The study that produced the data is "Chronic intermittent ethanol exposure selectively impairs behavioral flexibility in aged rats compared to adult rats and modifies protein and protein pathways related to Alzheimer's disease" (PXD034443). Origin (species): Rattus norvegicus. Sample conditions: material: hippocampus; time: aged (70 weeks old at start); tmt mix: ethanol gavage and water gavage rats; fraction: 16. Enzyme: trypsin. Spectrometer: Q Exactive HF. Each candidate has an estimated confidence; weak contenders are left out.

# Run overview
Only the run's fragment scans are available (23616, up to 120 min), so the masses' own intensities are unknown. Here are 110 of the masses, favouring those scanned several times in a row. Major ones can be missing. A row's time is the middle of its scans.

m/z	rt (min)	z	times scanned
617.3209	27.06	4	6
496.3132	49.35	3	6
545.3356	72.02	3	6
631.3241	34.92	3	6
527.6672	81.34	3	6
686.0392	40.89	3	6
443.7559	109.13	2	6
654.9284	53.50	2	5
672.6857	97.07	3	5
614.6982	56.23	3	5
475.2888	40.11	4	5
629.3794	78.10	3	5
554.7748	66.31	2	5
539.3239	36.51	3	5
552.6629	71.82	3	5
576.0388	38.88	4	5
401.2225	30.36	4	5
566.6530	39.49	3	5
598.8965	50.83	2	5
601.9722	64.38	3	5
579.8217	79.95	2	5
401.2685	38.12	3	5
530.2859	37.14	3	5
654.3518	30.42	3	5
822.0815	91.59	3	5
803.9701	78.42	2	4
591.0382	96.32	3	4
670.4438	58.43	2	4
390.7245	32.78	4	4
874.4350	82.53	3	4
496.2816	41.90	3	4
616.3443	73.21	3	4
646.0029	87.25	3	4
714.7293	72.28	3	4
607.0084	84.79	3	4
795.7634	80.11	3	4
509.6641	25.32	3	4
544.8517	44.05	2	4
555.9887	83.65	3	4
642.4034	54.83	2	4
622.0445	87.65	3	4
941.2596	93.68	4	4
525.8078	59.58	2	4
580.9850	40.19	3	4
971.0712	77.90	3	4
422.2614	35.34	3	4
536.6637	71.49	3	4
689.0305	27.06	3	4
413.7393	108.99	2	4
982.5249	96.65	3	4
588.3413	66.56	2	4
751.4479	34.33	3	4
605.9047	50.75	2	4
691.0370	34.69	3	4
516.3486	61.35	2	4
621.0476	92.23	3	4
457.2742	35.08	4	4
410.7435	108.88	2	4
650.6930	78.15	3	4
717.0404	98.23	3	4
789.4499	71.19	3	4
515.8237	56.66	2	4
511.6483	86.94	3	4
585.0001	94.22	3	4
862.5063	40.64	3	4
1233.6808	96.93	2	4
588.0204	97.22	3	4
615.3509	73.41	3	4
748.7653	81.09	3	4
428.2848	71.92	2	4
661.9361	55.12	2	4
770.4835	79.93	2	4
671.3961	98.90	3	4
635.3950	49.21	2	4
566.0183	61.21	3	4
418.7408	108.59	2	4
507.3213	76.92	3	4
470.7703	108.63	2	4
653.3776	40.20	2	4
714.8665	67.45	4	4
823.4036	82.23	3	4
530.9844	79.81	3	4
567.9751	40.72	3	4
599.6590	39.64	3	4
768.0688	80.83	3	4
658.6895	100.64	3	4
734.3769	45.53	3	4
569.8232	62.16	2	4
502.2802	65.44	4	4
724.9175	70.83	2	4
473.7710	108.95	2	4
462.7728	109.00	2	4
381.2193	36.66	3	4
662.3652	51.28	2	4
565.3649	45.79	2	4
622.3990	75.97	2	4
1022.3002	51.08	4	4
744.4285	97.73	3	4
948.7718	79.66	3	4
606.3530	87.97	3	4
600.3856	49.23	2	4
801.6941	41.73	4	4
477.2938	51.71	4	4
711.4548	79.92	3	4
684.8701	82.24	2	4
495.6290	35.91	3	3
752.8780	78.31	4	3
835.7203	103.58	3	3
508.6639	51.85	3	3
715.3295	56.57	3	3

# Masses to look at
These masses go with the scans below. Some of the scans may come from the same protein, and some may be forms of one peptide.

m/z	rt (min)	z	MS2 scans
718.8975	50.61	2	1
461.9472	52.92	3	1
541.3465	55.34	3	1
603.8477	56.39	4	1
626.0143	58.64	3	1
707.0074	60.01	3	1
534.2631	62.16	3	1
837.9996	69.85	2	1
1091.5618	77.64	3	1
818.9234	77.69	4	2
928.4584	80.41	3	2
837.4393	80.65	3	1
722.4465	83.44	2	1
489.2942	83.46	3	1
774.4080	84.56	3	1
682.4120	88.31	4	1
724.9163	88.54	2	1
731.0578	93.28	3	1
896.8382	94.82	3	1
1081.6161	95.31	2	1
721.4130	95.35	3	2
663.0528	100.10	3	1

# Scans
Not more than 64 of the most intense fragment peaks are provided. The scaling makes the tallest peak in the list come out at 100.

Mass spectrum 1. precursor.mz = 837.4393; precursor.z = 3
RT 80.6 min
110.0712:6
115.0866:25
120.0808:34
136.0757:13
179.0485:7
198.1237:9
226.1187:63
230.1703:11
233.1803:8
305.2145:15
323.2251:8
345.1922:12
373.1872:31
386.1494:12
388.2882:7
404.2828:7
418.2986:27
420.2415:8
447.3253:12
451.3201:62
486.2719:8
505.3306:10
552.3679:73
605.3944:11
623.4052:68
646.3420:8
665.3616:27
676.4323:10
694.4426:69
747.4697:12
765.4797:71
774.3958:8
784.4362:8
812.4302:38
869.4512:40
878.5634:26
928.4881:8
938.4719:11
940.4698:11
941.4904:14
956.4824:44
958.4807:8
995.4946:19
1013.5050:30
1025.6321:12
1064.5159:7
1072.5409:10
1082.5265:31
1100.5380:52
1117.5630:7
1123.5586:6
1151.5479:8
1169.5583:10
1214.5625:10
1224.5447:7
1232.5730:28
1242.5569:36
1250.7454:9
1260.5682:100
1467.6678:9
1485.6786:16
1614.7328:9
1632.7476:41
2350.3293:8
Top hit: (tmtpro)-ISC(cam)FGSGSC(cam)PQFLAAATK(tmtpro) (confident)
Assignments:
y1 451.3201
y2 552.3679
y3 623.4052
y4 694.4426
y5 765.4797
y6 878.5634
y7 1025.6321
y9 1250.7454
b1 418.2986
b2 505.3306
b3 665.3616
b4 812.4302
b5 869.4512
b6 956.4824
b7 1013.5050
b8 1100.5380
b9 1260.5682
b11 1485.6786
b12 1632.7476
y3-H2O 605.3944
y4-H2O 676.4323
y5-H2O 747.4697
b6-H2O 938.4719
b7-H2O 995.4946
b8-H2O 1082.5265
b9-H2O 1242.5569
b11-H2O 1467.6678
b12-H2O 1614.7328
a4 784.4362
a6 928.4881
a8 1072.5409
a9 1232.5730
internal PQ-CO 198.1237
internal PQ 226.1187
internal PQF 373.1872
internal C(cam)PQ 386.1494
internal PQFL 486.2719
immonium F 120.0808
cleaved tag 305.2145

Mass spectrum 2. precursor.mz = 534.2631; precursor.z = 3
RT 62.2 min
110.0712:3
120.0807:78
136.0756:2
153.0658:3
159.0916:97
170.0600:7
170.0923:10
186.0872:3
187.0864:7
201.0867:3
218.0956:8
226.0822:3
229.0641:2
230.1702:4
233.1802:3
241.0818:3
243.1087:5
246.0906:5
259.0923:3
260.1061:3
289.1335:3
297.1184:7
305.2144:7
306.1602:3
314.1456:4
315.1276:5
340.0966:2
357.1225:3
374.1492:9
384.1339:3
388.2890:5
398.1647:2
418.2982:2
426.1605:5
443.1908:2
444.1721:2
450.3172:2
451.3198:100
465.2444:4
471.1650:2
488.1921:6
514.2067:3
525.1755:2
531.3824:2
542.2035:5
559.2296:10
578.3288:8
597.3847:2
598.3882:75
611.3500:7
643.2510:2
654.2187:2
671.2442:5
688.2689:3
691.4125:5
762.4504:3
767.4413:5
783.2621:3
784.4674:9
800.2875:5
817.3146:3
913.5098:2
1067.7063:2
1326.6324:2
Top hit: NMQNAEEWFK(tmtpro) (confident)
Assignments:
y1 451.3198
y2 598.3882
y3 784.4674
y4 913.5098
b2 246.0906
b3 374.1492
b4 488.1921
b5 559.2296
b6 688.2689
b7 817.3146
y3-NH3 767.4413
b2-NH3 229.0641
b3-NH3 357.1225
b4-NH3 471.1650
b5-NH3 542.2035
b6-NH3 671.2442
b7-NH3 800.2875
a2 218.0956
internal NA 186.0872
internal AE 201.0867
internal EE-H2O 241.0818
internal QN 243.1087
internal EE 259.0923
internal MQ 260.1061
internal NAE-H2O 297.1184
internal QNA 314.1456
internal NAE 315.1276
internal QNAE 443.1908
internal NAEE 444.1721
immonium F 120.0807
immonium W 159.0916
cleaved tag 305.2144

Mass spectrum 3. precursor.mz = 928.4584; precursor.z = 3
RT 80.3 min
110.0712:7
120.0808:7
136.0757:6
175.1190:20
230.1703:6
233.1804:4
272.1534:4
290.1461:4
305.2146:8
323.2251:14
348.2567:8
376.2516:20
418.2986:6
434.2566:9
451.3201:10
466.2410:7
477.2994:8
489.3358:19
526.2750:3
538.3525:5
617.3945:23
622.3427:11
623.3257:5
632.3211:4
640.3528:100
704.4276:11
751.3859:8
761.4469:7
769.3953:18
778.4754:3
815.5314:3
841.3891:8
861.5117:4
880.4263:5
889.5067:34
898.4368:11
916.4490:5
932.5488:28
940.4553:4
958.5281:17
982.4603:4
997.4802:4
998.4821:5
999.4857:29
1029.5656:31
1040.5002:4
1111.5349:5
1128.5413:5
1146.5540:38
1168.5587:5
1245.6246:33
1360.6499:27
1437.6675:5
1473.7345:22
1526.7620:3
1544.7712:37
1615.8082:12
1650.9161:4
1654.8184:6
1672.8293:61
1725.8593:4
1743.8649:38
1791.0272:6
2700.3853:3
Top hit: (tmtpro)-ALQSGQC(triox)AGAALDVFTEEPPRDR (probable)
Assignments:
y1 175.1190
y2 290.1461
y4++ 272.1534
y5 640.3528
y6 769.3953
y7 898.4368
y8 999.4857
y9 1146.5540
y10 1245.6246
y11 1360.6499
y12 1473.7345
y13 1544.7712
y14 1615.8082
y15 1672.8293
y16 1743.8649
b1 376.2516
b2 489.3358
b3 617.3945
b4 704.4276
b5 761.4469
b6 889.5067
b7 1040.5002
b8 1111.5349
b9 1168.5587
y4-NH3 526.2750
y5-H2O 622.3427
y6-H2O 751.3859
y7-H2O 880.4263
y8-NH3 982.4603
y9-H2O 1128.5413
y13-H2O 1526.7620
y15-H2O 1654.8184
y16-H2O 1725.8593
a1 348.2567
a6 861.5117
internal PPRD 466.2410
immonium F 120.0808
cleaved tag 305.2146

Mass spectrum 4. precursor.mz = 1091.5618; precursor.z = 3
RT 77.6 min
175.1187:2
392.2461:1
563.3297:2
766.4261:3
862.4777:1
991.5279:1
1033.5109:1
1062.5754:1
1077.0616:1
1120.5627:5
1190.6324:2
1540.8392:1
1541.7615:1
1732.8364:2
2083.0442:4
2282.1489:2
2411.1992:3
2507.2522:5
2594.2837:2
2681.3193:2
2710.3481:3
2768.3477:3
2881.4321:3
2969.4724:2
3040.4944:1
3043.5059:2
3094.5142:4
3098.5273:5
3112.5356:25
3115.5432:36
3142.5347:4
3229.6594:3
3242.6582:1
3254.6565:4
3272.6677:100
Top hit: (tmtpro)-SLSSSPQAQPPRPAELSDEEVAELFQR (confident)
Assignments:
y1 175.1187
y4 563.3297
y7 862.4777
y9 1120.5627
y15 1732.8364
y18 2083.0442
y22 2507.2522
y23 2594.2837
y24 2681.3193
y25 2768.3477
y26 2881.4321
b1 392.2461
b5 766.4261
b8 1062.5754
b9 1190.6324
b12 1540.8392
b18++ 1077.0616
b19 2282.1489
b20 2411.1992
b23 2710.3481
y18-NH3++ 1033.5109
parent 3272.6677

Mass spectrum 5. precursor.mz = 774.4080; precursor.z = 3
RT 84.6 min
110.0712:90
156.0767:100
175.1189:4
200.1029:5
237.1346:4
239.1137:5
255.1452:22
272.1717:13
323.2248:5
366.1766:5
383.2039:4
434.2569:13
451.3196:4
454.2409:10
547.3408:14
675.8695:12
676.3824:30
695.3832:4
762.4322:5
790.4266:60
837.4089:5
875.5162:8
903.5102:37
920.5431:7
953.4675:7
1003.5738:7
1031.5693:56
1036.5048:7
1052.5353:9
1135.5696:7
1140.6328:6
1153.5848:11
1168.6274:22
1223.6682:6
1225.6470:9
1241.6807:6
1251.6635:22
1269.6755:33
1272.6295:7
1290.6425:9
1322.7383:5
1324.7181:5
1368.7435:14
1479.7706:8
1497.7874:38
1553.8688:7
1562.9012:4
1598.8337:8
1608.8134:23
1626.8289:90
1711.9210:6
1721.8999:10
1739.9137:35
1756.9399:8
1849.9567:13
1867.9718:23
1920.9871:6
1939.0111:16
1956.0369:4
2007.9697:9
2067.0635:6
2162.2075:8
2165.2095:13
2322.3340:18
Top hit: (tmtpro)-ELENLQHTVEELQAQVH (confident)
Assignments:
y1 156.0767
y2 255.1452
y3 383.2039
y4 454.2409
y6 695.3832
y8 953.4675
y9 1052.5353
y10 1153.5848
y11 1290.6425
b1 434.2569
b2 547.3408
b3 676.3824
b4 790.4266
b5 903.5102
b6 1031.5693
b7 1168.6274
b8 1269.6755
b9 1368.7435
b10 1497.7874
b11 1626.8289
b12 1739.9137
b13 1867.9718
b14 1939.0111
b15 2067.0635
y2-H2O 237.1346
y3-NH3 366.1766
y10-H2O 1135.5696
y11-H2O 1272.6295
b8-H2O 1251.6635
b9-H2O++ 675.8695
b10-H2O 1479.7706
b11-H2O 1608.8134
b12-H2O 1721.8999
b13-H2O 1849.9567
b14-H2O 1920.9871
a4 762.4322
a5 875.5162
a6 1003.5738
a7 1140.6328
a8 1241.6807
a11 1598.8337
a12 1711.9210
internal QA 200.1029
internal HT 239.1137
immonium H 110.0712

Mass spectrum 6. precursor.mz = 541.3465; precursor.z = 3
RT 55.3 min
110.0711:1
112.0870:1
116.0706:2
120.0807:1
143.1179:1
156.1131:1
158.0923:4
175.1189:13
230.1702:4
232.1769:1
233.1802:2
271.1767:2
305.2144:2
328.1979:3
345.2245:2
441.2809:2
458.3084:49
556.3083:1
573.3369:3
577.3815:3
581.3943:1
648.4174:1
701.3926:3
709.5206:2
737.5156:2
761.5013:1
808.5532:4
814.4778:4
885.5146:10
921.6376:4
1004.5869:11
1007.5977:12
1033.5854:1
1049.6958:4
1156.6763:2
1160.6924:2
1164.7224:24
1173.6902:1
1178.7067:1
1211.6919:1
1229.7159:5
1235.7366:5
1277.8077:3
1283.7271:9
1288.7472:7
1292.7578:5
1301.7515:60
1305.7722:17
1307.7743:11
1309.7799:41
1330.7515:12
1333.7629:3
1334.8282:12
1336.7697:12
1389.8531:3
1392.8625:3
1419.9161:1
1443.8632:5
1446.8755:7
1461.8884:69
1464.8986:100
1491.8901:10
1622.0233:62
Top hit: (tmtpro)-K(tmtpro)ALQDLGLR (confident)
Assignments:
y1 175.1189
y3 345.2245
y4 458.3084
y5 573.3369
y6 701.3926
y7 814.4778
y8 885.5146
b1 737.5156
b2 808.5532
b3 921.6376
b4 1049.6958
b5 1164.7224
b6 1277.8077
b7 1334.8282
y1-NH3 158.0923
y2-NH3 271.1767
y3-NH3 328.1979
y4-NH3 441.2809
y5-NH3 556.3083
a1 709.5206
parent 1622.0233
immonium R-NH3 112.0870
cleaved tag 305.2144

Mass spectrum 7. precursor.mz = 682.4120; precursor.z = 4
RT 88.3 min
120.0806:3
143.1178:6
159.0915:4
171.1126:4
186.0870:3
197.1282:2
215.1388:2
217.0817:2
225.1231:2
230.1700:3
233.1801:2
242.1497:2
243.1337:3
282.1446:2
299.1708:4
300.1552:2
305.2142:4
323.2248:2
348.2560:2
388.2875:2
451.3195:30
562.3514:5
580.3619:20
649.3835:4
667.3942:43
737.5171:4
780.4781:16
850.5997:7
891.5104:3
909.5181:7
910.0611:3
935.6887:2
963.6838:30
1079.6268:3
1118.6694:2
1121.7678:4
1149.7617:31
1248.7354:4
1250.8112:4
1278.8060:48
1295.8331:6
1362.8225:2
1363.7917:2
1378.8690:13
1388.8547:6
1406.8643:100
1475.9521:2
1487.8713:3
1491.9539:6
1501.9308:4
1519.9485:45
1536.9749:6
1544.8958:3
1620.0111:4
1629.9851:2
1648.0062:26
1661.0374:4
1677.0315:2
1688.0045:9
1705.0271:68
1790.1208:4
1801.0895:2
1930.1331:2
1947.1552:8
Top hit: (tmtpro)-K(tmtpro)LLWEQLQGLELSEK(tmtpro) (confident)
Assignments:
y1 451.3195
y2 580.3619
y3 667.3942
y4 780.4781
y5 909.5181
y7 1079.6268
b1 737.5171
b2 850.5997
b3 963.6838
b4 1149.7617
b5 1278.8060
b6 1406.8643
b7 1519.9485
b8 1648.0062
b9 1705.0271
b11 1947.1552
y2-H2O 562.3514
y3-H2O 649.3835
y5-H2O 891.5104
b6-H2O 1388.8547
b7-H2O 1501.9308
b8-H2O 1629.9851
b9-NH3 1688.0045
b10-NH3 1801.0895
b11-NH3 1930.1331
a3 935.6887
a4 1121.7678
a5 1250.8112
a6 1378.8690
a7 1491.9539
a8 1620.0111
a9 1677.0315
internal GL-CO 143.1178
internal GL 171.1126
internal QG 186.0870
internal LE-CO 215.1388
internal SE 217.0817
internal LE-H2O 225.1231
internal QL 242.1497
internal LE 243.1337
internal GLE-H2O 282.1446
internal LQG 299.1708
internal GLE 300.1552
immonium W 159.0915
cleaved tag 305.2142

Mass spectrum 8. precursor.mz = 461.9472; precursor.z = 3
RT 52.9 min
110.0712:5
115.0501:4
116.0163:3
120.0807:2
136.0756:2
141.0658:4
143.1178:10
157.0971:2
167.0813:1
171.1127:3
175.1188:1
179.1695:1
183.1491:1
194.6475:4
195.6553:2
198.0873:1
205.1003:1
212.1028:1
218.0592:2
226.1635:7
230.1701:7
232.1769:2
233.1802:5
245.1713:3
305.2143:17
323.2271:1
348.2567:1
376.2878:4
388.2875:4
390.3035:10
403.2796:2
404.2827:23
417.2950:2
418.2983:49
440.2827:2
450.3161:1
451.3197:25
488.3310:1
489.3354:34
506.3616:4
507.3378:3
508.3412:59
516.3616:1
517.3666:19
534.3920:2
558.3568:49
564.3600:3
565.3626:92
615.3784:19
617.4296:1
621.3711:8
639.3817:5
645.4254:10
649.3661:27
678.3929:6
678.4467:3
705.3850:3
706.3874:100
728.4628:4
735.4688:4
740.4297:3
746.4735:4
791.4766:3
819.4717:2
Top hit: (tmtpro)-LAC(cam)GLGGK(tmtpro) (probable)
Assignments:
y1 451.3197
y1++ 226.1635
y2 508.3412
y3 565.3626
y4 678.4467
y5 735.4688
b1 418.2983
b2 489.3354
b3 649.3661
b4 706.3874
b5 819.4717
a1 390.3035
a3 621.3711
a4 678.3929
a5 791.4766
internal GG 115.0501
internal GL-CO 143.1178
internal GL 171.1127
internal C(cam)G 218.0592
cleaved tag 305.2143

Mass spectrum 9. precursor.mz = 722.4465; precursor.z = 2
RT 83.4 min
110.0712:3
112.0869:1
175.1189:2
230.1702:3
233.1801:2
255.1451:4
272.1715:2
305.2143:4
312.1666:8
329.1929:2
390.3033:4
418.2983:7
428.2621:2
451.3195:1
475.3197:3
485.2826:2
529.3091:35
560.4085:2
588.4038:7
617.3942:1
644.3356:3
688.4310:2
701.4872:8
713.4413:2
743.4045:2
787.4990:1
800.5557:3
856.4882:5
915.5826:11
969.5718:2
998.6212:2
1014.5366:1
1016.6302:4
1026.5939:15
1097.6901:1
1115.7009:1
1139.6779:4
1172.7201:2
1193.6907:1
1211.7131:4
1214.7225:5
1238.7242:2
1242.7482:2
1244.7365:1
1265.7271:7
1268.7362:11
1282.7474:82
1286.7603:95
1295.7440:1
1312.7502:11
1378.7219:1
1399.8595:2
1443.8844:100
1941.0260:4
Top hit: (tmtpro)-LGLLVDTVGPR (confident)
Assignments:
y1 175.1189
y2 272.1715
y3 329.1929
y4 428.2621
y5 529.3091
y6 644.3356
y7 743.4045
y8 856.4882
y9 969.5718
y10 1026.5939
b1 418.2983
b2 475.3197
b3 588.4038
b4 701.4872
b5 800.5557
b6 915.5826
b7 1016.6302
b8 1115.7009
b9 1172.7201
y2-NH3 255.1451
y3-NH3 312.1666
b7-H2O 998.6212
b8-H2O 1097.6901
a1 390.3033
a3 560.4085
parent-H2O++ 713.4413
parent 1443.8844
immonium R-NH3 112.0869
cleaved tag 305.2143

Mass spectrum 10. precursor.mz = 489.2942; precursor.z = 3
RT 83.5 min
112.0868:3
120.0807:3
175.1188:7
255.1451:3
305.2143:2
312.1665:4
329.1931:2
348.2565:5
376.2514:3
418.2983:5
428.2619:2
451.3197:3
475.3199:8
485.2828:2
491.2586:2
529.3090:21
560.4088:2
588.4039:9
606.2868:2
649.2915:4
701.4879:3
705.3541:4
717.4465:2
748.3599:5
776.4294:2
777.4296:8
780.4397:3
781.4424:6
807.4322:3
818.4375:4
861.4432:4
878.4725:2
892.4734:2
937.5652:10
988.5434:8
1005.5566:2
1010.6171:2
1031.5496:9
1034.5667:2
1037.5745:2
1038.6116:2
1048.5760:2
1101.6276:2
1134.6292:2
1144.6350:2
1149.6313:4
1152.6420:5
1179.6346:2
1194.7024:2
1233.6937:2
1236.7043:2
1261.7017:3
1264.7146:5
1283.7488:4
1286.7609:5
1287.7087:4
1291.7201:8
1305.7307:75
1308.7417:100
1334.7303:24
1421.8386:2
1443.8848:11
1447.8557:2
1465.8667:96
Against scan 9, the neutral mass is about 21.98 Da heavier. Shared peaks include scan 9's b1, b2, b3, b4, y1, y3, y4 and y5. Shifted by that mass: that scan's b6 to 937.5652, b7 to 1038.6116, b9 to 1194.7024, y8 to 878.4725, y10 to 1048.5760.
Top hit: (tmtpro)-LGLLVDTVGPR with a sodium ion in place of a proton (+21.982 Da) (unlocalised) (probable)
Assignments:
y1 175.1188
y3 329.1931
y4 428.2619
y5 529.3090
y8 878.4725
y10 1048.5760
b1 418.2983
b2 475.3199
b3 588.4039
b4 701.4879
b6 937.5652
b7 1038.6116
b9 1194.7024
y2-NH3 255.1451
y3-NH3 312.1665
y6-NH3 649.2915
y7-NH3 748.3599
y8-NH3 861.4432
y10-NH3 1031.5496
a3 560.4088
a7 1010.6171
parent 1465.8667
immonium R-NH3 112.0868
cleaved tag 305.2143

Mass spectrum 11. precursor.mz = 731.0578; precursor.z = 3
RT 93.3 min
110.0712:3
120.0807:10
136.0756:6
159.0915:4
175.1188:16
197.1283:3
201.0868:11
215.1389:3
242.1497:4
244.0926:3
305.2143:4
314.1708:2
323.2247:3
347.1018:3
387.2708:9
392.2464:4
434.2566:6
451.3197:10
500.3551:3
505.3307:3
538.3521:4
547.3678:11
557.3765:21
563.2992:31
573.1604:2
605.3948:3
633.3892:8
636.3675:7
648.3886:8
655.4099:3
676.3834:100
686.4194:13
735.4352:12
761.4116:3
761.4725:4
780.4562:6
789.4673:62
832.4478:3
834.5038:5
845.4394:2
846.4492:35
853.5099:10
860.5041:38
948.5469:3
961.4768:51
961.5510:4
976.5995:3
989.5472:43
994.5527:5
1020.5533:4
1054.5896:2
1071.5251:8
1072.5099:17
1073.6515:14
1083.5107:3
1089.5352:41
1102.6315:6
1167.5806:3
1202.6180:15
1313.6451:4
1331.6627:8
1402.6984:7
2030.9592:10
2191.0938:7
Top hit: (tmtpro)-EELIAELQDC(cam)EGLIVR (confident)
Assignments:
y1 175.1188
y3 387.2708
y4 500.3551
y5 557.3765
y6 686.4194
y7 846.4492
y8 961.4768
y9 1089.5352
y10 1202.6180
y11 1331.6627
y12 1402.6984
b1 434.2566
b2 563.2992
b3 676.3834
b4 789.4673
b5 860.5041
b6 989.5472
b7 1102.6315
y9-H2O 1071.5251
y9-NH3 1072.5099
y11-H2O 1313.6451
a3 648.3886
a4 761.4725
a6 961.5510
internal AE 201.0868
internal LQ 242.1497
internal QD 244.0926
internal IAE 314.1708
internal C(cam)EG 347.1018
cleaved tag 305.2143
Likely also present: (tmtpro)-SPFVVNVAPPLDLSK(tmtpro) (3+, m/z 731.10): y1 451.3197, y2 538.3521, b3 636.3675, b4 735.4352, b5 834.5038, b6 948.5469, y6 976.5995, y7 1073.6515

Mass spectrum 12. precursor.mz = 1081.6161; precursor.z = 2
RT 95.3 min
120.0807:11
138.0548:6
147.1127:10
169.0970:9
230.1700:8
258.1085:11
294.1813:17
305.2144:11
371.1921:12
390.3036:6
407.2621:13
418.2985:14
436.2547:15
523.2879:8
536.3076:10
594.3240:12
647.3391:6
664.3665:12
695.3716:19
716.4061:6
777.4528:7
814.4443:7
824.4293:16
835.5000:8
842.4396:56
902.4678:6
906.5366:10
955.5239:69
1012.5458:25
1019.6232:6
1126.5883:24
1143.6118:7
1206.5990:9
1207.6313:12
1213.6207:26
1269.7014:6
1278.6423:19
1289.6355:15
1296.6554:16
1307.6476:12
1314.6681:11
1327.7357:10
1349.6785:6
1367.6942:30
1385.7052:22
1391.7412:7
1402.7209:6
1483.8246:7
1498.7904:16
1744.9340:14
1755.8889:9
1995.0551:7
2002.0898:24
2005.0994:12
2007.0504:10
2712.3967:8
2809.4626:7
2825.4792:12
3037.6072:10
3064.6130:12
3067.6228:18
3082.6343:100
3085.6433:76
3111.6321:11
Top hit: (tmtpro)-LGGFGVAIQLGESGLVAGGR (probable)
Assignments:
y8 716.4061
y10 902.4678
y12 1143.6118
y14 1327.7357
y14++ 664.3665
y16 1483.8246
y19 1744.9340
b1 418.2985
b6 835.5000
b7 906.5366
b8 1019.6232
y12-NH3 1126.5883
a1 390.3036
immonium F 120.0807
cleaved tag 305.2144

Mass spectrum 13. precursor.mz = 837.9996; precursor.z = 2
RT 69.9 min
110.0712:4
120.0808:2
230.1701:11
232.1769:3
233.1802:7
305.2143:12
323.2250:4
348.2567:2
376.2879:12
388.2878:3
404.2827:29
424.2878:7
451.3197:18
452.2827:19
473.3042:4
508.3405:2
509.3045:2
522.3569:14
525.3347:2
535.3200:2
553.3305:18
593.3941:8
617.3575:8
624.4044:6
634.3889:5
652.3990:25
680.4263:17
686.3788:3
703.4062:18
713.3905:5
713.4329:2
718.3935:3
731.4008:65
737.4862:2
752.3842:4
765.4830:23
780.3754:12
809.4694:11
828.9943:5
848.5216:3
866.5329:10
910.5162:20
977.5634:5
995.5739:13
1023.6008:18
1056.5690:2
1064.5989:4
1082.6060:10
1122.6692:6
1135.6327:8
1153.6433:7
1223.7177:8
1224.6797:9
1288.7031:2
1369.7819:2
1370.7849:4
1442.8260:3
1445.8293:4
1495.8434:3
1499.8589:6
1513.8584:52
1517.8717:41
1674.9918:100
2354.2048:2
Top hit: (tmtpro)-FTVLTESAAK(tmtpro) (confident)
Assignments:
y1 451.3197
y2 522.3569
y3 593.3941
y4 680.4263
y5 809.4694
y6 910.5162
y7 1023.6008
y8 1122.6692
y9 1223.7177
b1 452.2827
b2 553.3305
b3 652.3990
b4 765.4830
b5 866.5329
b6 995.5739
b7 1082.6060
b8 1153.6433
b9 1224.6797
b2-H2O 535.3200
b3-H2O 634.3889
b5-H2O 848.5216
b6-H2O 977.5634
b7-H2O 1064.5989
b8-H2O 1135.6327
a1 424.2878
a2 525.3347
a3 624.4044
a4 737.4862
parent-H2O++ 828.9943
parent 1674.9918
immonium F 120.0808
cleaved tag 305.2143

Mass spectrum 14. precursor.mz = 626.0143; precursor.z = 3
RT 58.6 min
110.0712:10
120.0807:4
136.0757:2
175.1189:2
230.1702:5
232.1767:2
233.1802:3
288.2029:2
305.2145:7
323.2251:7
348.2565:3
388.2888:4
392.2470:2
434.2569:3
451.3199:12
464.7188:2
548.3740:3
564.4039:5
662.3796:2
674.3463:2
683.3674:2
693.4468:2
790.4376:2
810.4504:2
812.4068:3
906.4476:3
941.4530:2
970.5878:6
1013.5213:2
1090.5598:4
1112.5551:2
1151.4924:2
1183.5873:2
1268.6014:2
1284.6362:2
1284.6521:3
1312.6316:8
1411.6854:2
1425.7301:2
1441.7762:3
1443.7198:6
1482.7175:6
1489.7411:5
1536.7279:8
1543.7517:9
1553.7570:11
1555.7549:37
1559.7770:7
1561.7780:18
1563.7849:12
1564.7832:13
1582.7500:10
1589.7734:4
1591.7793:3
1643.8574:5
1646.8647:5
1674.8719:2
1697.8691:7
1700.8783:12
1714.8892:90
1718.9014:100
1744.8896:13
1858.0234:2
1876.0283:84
Top hit: no peptide assigned

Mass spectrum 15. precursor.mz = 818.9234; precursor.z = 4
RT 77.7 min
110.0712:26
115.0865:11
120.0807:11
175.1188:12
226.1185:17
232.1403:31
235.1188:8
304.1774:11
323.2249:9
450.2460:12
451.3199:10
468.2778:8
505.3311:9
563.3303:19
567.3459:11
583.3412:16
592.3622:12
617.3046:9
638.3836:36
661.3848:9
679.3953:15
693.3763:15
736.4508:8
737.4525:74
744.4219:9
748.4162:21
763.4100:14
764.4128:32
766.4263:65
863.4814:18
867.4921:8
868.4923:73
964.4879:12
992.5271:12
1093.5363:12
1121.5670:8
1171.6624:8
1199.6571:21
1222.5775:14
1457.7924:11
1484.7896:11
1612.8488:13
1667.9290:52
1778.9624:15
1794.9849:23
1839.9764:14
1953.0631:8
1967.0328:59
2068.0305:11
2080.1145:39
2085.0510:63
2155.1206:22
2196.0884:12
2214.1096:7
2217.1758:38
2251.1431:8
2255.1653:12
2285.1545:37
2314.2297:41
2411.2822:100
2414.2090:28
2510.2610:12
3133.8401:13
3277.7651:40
Same neutral mass as scan 4, in a different charge state and at about the same time. The peaks in common include scan 4's b5, y1 and y4.
Top hit: (tmtpro)-SLSSSPQAQPPRPAELSDEEVAELFQR (probable)
Assignments:
y1 175.1188
y3 450.2460
y4 563.3303
y6 763.4100
b2 505.3311
b3 592.3622
b4 679.3953
b5 766.4263
b6 863.4814
b21 2510.2610
b4-H2O 661.3848
b5-H2O 748.4162
immonium F 120.0807

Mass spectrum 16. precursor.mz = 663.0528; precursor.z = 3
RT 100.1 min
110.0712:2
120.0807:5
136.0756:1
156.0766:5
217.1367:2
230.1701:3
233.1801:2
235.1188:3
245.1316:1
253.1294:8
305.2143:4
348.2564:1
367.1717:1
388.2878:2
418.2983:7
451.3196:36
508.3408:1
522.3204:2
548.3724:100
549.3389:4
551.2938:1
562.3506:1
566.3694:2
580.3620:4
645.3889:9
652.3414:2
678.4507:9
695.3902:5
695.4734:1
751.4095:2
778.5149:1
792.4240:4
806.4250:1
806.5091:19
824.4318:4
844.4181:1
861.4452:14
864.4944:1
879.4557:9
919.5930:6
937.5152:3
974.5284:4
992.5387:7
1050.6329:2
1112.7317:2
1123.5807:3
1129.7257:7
Top hit: (tmtpro)-LFLQLMLEDEK(tmtpro) (confident)
Assignments:
y1 451.3196
y2 580.3620
y3 695.3902
y4 824.4318
y5 937.5152
b1 418.2983
b3 678.4507
b4 806.5091
b5 919.5930
b6 1050.6329
y2-H2O 562.3506
y4-H2O 806.4250
a4 778.5149
immonium F 120.0807
cleaved tag 305.2143

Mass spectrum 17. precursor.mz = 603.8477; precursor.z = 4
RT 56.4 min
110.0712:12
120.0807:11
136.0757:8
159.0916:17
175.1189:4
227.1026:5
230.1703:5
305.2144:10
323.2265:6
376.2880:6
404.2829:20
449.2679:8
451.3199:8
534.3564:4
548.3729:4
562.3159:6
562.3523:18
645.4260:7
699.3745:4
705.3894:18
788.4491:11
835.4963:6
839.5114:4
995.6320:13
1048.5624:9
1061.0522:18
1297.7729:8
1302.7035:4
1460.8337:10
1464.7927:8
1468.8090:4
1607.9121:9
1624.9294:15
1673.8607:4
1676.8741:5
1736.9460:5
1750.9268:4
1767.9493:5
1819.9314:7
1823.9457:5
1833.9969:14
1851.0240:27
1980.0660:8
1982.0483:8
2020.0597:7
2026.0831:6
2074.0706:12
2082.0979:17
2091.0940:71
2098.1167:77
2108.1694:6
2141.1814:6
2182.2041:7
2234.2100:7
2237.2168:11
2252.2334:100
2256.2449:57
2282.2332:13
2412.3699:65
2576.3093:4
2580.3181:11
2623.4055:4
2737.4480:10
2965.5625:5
Top hit: (tmtpro)-GSLPEFYYRPPRPPK(tmtpro) (confident)
Assignments:
y1 451.3199
y2 548.3729
y3 645.4260
y6 995.6320
y10 1624.9294
y12 1851.0240
b2 449.2679
b3 562.3523
b5 788.4491
b12 1767.9493
y8-NH3 1297.7729
y9-NH3 1460.8337
y10-NH3 1607.9121
y11-NH3 1736.9460
y12-NH3 1833.9969
b12-NH3 1750.9268
a3 534.3564
parent 2412.3699
immonium F 120.0807
immonium Y 136.0757
cleaved tag 305.2144

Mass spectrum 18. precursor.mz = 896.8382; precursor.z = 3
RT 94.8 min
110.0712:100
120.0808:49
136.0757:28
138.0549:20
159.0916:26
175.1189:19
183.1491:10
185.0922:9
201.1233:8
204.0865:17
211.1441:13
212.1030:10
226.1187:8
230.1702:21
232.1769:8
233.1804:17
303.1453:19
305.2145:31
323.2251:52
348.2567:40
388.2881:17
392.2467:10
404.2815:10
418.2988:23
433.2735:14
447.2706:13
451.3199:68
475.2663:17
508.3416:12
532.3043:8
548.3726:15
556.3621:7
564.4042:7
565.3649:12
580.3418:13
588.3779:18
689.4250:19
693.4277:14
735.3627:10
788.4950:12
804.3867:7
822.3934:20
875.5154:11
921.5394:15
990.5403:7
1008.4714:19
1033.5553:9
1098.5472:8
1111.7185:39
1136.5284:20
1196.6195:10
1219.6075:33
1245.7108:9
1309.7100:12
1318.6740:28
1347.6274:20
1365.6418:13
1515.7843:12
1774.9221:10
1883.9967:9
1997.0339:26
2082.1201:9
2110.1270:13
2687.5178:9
Top hit: (tmtpro)-WDESWQQTVLPLLVTHK(tmtpro) (confident)
Assignments:
y1 451.3199
y2 588.3779
y3 689.4250
y4 788.4950
y7 1111.7185
y7++ 556.3621
b3 735.3627
b4 822.3934
b5 1008.4714
b6 1136.5284
b8 1365.6418
b4-H2O 804.3867
b8-H2O 1347.6274
b13-NH3 1883.9967
immonium H 110.0712
immonium W 159.0916
cleaved tag 305.2145

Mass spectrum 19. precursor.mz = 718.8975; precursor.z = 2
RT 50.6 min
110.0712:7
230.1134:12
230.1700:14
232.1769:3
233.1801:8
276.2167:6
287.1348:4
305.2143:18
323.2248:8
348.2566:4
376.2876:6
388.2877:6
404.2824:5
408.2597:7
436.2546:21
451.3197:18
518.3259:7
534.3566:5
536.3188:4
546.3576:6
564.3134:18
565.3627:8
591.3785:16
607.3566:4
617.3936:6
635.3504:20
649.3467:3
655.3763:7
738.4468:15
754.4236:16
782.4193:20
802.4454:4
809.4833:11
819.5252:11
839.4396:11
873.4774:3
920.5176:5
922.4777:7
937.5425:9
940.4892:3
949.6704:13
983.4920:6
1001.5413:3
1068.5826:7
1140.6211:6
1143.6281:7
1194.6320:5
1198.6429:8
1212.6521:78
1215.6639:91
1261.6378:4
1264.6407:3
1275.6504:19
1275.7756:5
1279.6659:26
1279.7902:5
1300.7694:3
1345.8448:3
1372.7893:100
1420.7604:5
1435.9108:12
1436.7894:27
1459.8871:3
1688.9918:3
Top hit: (tmtpro)-MQAFGM(ox)K(tmtpro) (confident)
Assignments:
y1 451.3197
y3 655.3763
y4 802.4454
y5 873.4774
y6 1001.5413
b1 436.2546
b2 564.3134
b3 635.3504
b4 782.4193
b5 839.4396
y2-CH4SO 534.3566
y3-CH4SO 591.3785
y4-CH4SO 738.4468
y5-CH4SO 809.4833
y6-CH4SO 937.5425
b6-CH4SO 922.4777
a1 408.2597
a2 536.3188
a3 607.3566
a4 754.4236
parent 1436.7894
cleaved tag 305.2143

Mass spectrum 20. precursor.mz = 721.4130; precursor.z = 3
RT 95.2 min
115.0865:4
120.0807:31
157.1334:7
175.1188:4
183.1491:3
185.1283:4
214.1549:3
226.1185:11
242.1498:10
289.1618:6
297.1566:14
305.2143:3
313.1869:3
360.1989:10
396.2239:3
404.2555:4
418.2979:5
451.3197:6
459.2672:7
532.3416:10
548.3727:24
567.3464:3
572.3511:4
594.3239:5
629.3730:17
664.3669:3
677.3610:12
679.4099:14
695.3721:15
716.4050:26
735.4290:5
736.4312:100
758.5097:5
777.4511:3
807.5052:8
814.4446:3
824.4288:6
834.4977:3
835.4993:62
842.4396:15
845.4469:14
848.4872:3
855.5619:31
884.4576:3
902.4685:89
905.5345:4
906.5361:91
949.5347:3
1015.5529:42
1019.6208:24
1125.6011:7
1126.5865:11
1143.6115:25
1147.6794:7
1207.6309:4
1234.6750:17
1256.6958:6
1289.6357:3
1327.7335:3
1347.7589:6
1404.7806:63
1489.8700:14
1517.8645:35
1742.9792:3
The same neutral mass as scan 12, in a different charge state and at about the same time. The peaks in common include that scan's b6, b7, b8, y8, y10, y12, y14 and y14++.
Top hit: (tmtpro)-LGGFGVAIQLGESGLVAGGR (confident)
Assignments:
y1 175.1188
y3 289.1618
y4 360.1989
y5 459.2672
y6 572.3511
y7 629.3730
y8 716.4050
y9 845.4469
y10 902.4685
y11 1015.5529
y12 1143.6115
y13 1256.6958
y14 1327.7335
y14++ 664.3669
b1 418.2979
b3 532.3416
b4 679.4099
b5 736.4312
b6 835.4993
b7 906.5361
b8 1019.6208
b9 1147.6794
y10-H2O 884.4576
y12-H2O 1125.6011
y12-NH3 1126.5865
a6 807.5052
internal AI-CO 157.1334
internal AI 185.1283
internal IQ-CO 214.1549
internal IQ 242.1498
internal AIQ 313.1869
immonium F 120.0807
cleaved tag 305.2143

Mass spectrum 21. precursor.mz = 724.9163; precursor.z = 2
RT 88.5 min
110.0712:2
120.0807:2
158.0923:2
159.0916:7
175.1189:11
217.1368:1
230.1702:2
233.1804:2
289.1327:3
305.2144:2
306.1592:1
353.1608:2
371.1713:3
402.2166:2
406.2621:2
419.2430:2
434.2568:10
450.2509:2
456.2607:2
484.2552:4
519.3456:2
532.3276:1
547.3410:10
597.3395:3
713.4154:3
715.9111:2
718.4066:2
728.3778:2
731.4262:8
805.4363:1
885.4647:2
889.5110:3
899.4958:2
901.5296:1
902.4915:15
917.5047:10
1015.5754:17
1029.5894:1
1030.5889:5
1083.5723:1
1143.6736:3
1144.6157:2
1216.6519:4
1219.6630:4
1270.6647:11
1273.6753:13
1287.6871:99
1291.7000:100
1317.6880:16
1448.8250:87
Top hit: (tmtpro)-ELPSWILMR (confident)
Assignments:
y1 175.1189
y2 306.1592
y3 419.2430
y4 532.3276
y5 718.4066
y6 805.4363
y7 902.4915
y8 1015.5754
b1 434.2568
b2 547.3410
b4 731.4262
b5 917.5047
b6 1030.5889
b7 1143.6736
y1-NH3 158.0923
y2-NH3 289.1327
y3-NH3 402.2166
y7-NH3 885.4647
b4-H2O 713.4154
b5-H2O 899.4958
a1 406.2621
a2 519.3456
a5 889.5110
parent-H2O++ 715.9111
parent 1448.8250
internal PSW-H2O 353.1608
internal PSW 371.1713
internal LPSW 484.2552
internal PSWIL 597.3395
internal PSWILM 728.3778
immonium W 159.0916
cleaved tag 305.2144

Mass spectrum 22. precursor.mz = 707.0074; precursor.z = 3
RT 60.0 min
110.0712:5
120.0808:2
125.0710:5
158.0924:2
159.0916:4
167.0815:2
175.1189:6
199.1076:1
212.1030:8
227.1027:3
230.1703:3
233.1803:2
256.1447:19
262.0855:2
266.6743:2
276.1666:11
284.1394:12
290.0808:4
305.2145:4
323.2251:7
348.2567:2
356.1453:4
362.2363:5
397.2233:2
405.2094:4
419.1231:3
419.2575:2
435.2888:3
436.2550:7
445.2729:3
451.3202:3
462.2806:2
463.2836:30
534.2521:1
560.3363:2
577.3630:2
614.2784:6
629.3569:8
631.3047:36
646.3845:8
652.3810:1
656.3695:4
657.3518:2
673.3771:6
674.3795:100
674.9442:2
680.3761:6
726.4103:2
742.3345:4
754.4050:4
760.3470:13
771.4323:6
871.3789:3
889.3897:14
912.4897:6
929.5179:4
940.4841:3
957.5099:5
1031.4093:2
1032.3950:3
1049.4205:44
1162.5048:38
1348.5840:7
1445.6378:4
Top hit: (tmtpro)-GTPNPWLC(cam)EEPEETR (confident)
Assignments:
y1 175.1189
y2 276.1666
y3 405.2094
y4 534.2521
y5 631.3047
y6 760.3470
y7 889.3897
y8 1049.4205
y9 1162.5048
y10 1348.5840
y11 1445.6378
b1 362.2363
b2 463.2836
b3 560.3363
b4 674.3795
b5 771.4323
b6 957.5099
y1-NH3 158.0924
y5-NH3 614.2784
y6-H2O 742.3345
y7-H2O 871.3789
y8-H2O 1031.4093
y8-NH3 1032.3950
b2-H2O 445.2729
b4-H2O 656.3695
b4-NH3 657.3518
b5-NH3 754.4050
b6-NH3 940.4841
a2 435.2888
a4 646.3845
a6 929.5179
internal TP 199.1076
internal PN 212.1030
internal EP 227.1027
internal PW-CO 256.1447
internal C(cam)E-CO 262.0855
internal PW 284.1394
internal C(cam)E 290.0808
internal EEP 356.1453
internal PWL 397.2233
internal C(cam)EE 419.1231
immonium W 159.0916
cleaved tag 305.2145

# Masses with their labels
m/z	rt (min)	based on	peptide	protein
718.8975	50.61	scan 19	(tmtpro)-MQAFGM(ox)K(tmtpro)	Phgdh
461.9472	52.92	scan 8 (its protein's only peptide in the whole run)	(tmtpro)-LAC(cam)GLGGK(tmtpro)	Ranbp6 (rests on one peptide)
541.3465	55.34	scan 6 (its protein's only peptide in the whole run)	(tmtpro)-K(tmtpro)ALQDLGLR	Ddah2 (rests on one peptide)
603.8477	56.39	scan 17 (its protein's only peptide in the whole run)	(tmtpro)-GSLPEFYYRPPRPPK(tmtpro)	Cdkn1b (rests on one peptide)
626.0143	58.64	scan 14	unknown	-
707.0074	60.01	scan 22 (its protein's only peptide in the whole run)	(tmtpro)-GTPNPWLC(cam)EEPEETR	Stx8 (rests on one peptide)
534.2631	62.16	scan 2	NMQNAEEWFK(tmtpro)	Nefl
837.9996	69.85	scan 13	(tmtpro)-FTVLTESAAK(tmtpro)	Nefl
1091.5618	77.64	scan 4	(tmtpro)-SLSSSPQAQPPRPAELSDEEVAELFQR	Gripap1
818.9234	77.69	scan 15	(tmtpro)-SLSSSPQAQPPRPAELSDEEVAELFQR	Gripap1
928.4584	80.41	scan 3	(tmtpro)-ALQSGQC(triox)AGAALDVFTEEPPRDR	Phgdh
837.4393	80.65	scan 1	(tmtpro)-ISC(cam)FGSGSC(cam)PQFLAAATK(tmtpro)	Birc6
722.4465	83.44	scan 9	(tmtpro)-LGLLVDTVGPR	Cpq
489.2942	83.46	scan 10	(tmtpro)-LGLLVDTVGPR plus a sodium ion in place of a proton (+21.982 Da), site not determined	Cpq
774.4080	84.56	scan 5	(tmtpro)-ELENLQHTVEELQAQVH	Gripap1
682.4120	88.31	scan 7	(tmtpro)-K(tmtpro)LLWEQLQGLELSEK(tmtpro)	a variant or close relative of Gripap1
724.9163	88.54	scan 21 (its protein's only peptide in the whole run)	(tmtpro)-ELPSWILMR	Atp5mf (rests on one peptide)
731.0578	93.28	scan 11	(tmtpro)-EELIAELQDC(cam)EGLIVR	Phgdh
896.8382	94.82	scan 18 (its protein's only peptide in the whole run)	(tmtpro)-WDESWQQTVLPLLVTHK(tmtpro)	Alg1 (rests on one peptide)
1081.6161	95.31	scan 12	(tmtpro)-LGGFGVAIQLGESGLVAGGR	Cask
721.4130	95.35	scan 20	(tmtpro)-LGGFGVAIQLGESGLVAGGR	Cask
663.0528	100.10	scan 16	(tmtpro)-LFLQLMLEDEK(tmtpro)	Birc6

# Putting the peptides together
- Scans 1 and 16: 2 peptides of Dual E2 ubiquitin-conjugating enzyme/E3 ubiquitin-protein ligase BIRC6 (Birc6, A0A0G2JZ53). These scans cover residues 448-465 and 3901-3911 of its 4949 residues.
- Scans 2 and 13: 2 peptides of Neurofilament light polypeptide (Nefl, P19527). These scans cover residues 273-282 and 285-294 of its 542 residues.
- Scans 3, 11 and 19: 3 peptides of D-3-phosphoglycerate dehydrogenase (Phgdh, O08651). These scans cover residues 39-54, 164-170 and 248-270 of its 533 residues.
- Scans 4, 5, 7 and 15: 3 peptides of GRIP1-associated protein 1 (Gripap1, Q9JHZ4) or of its close relatives.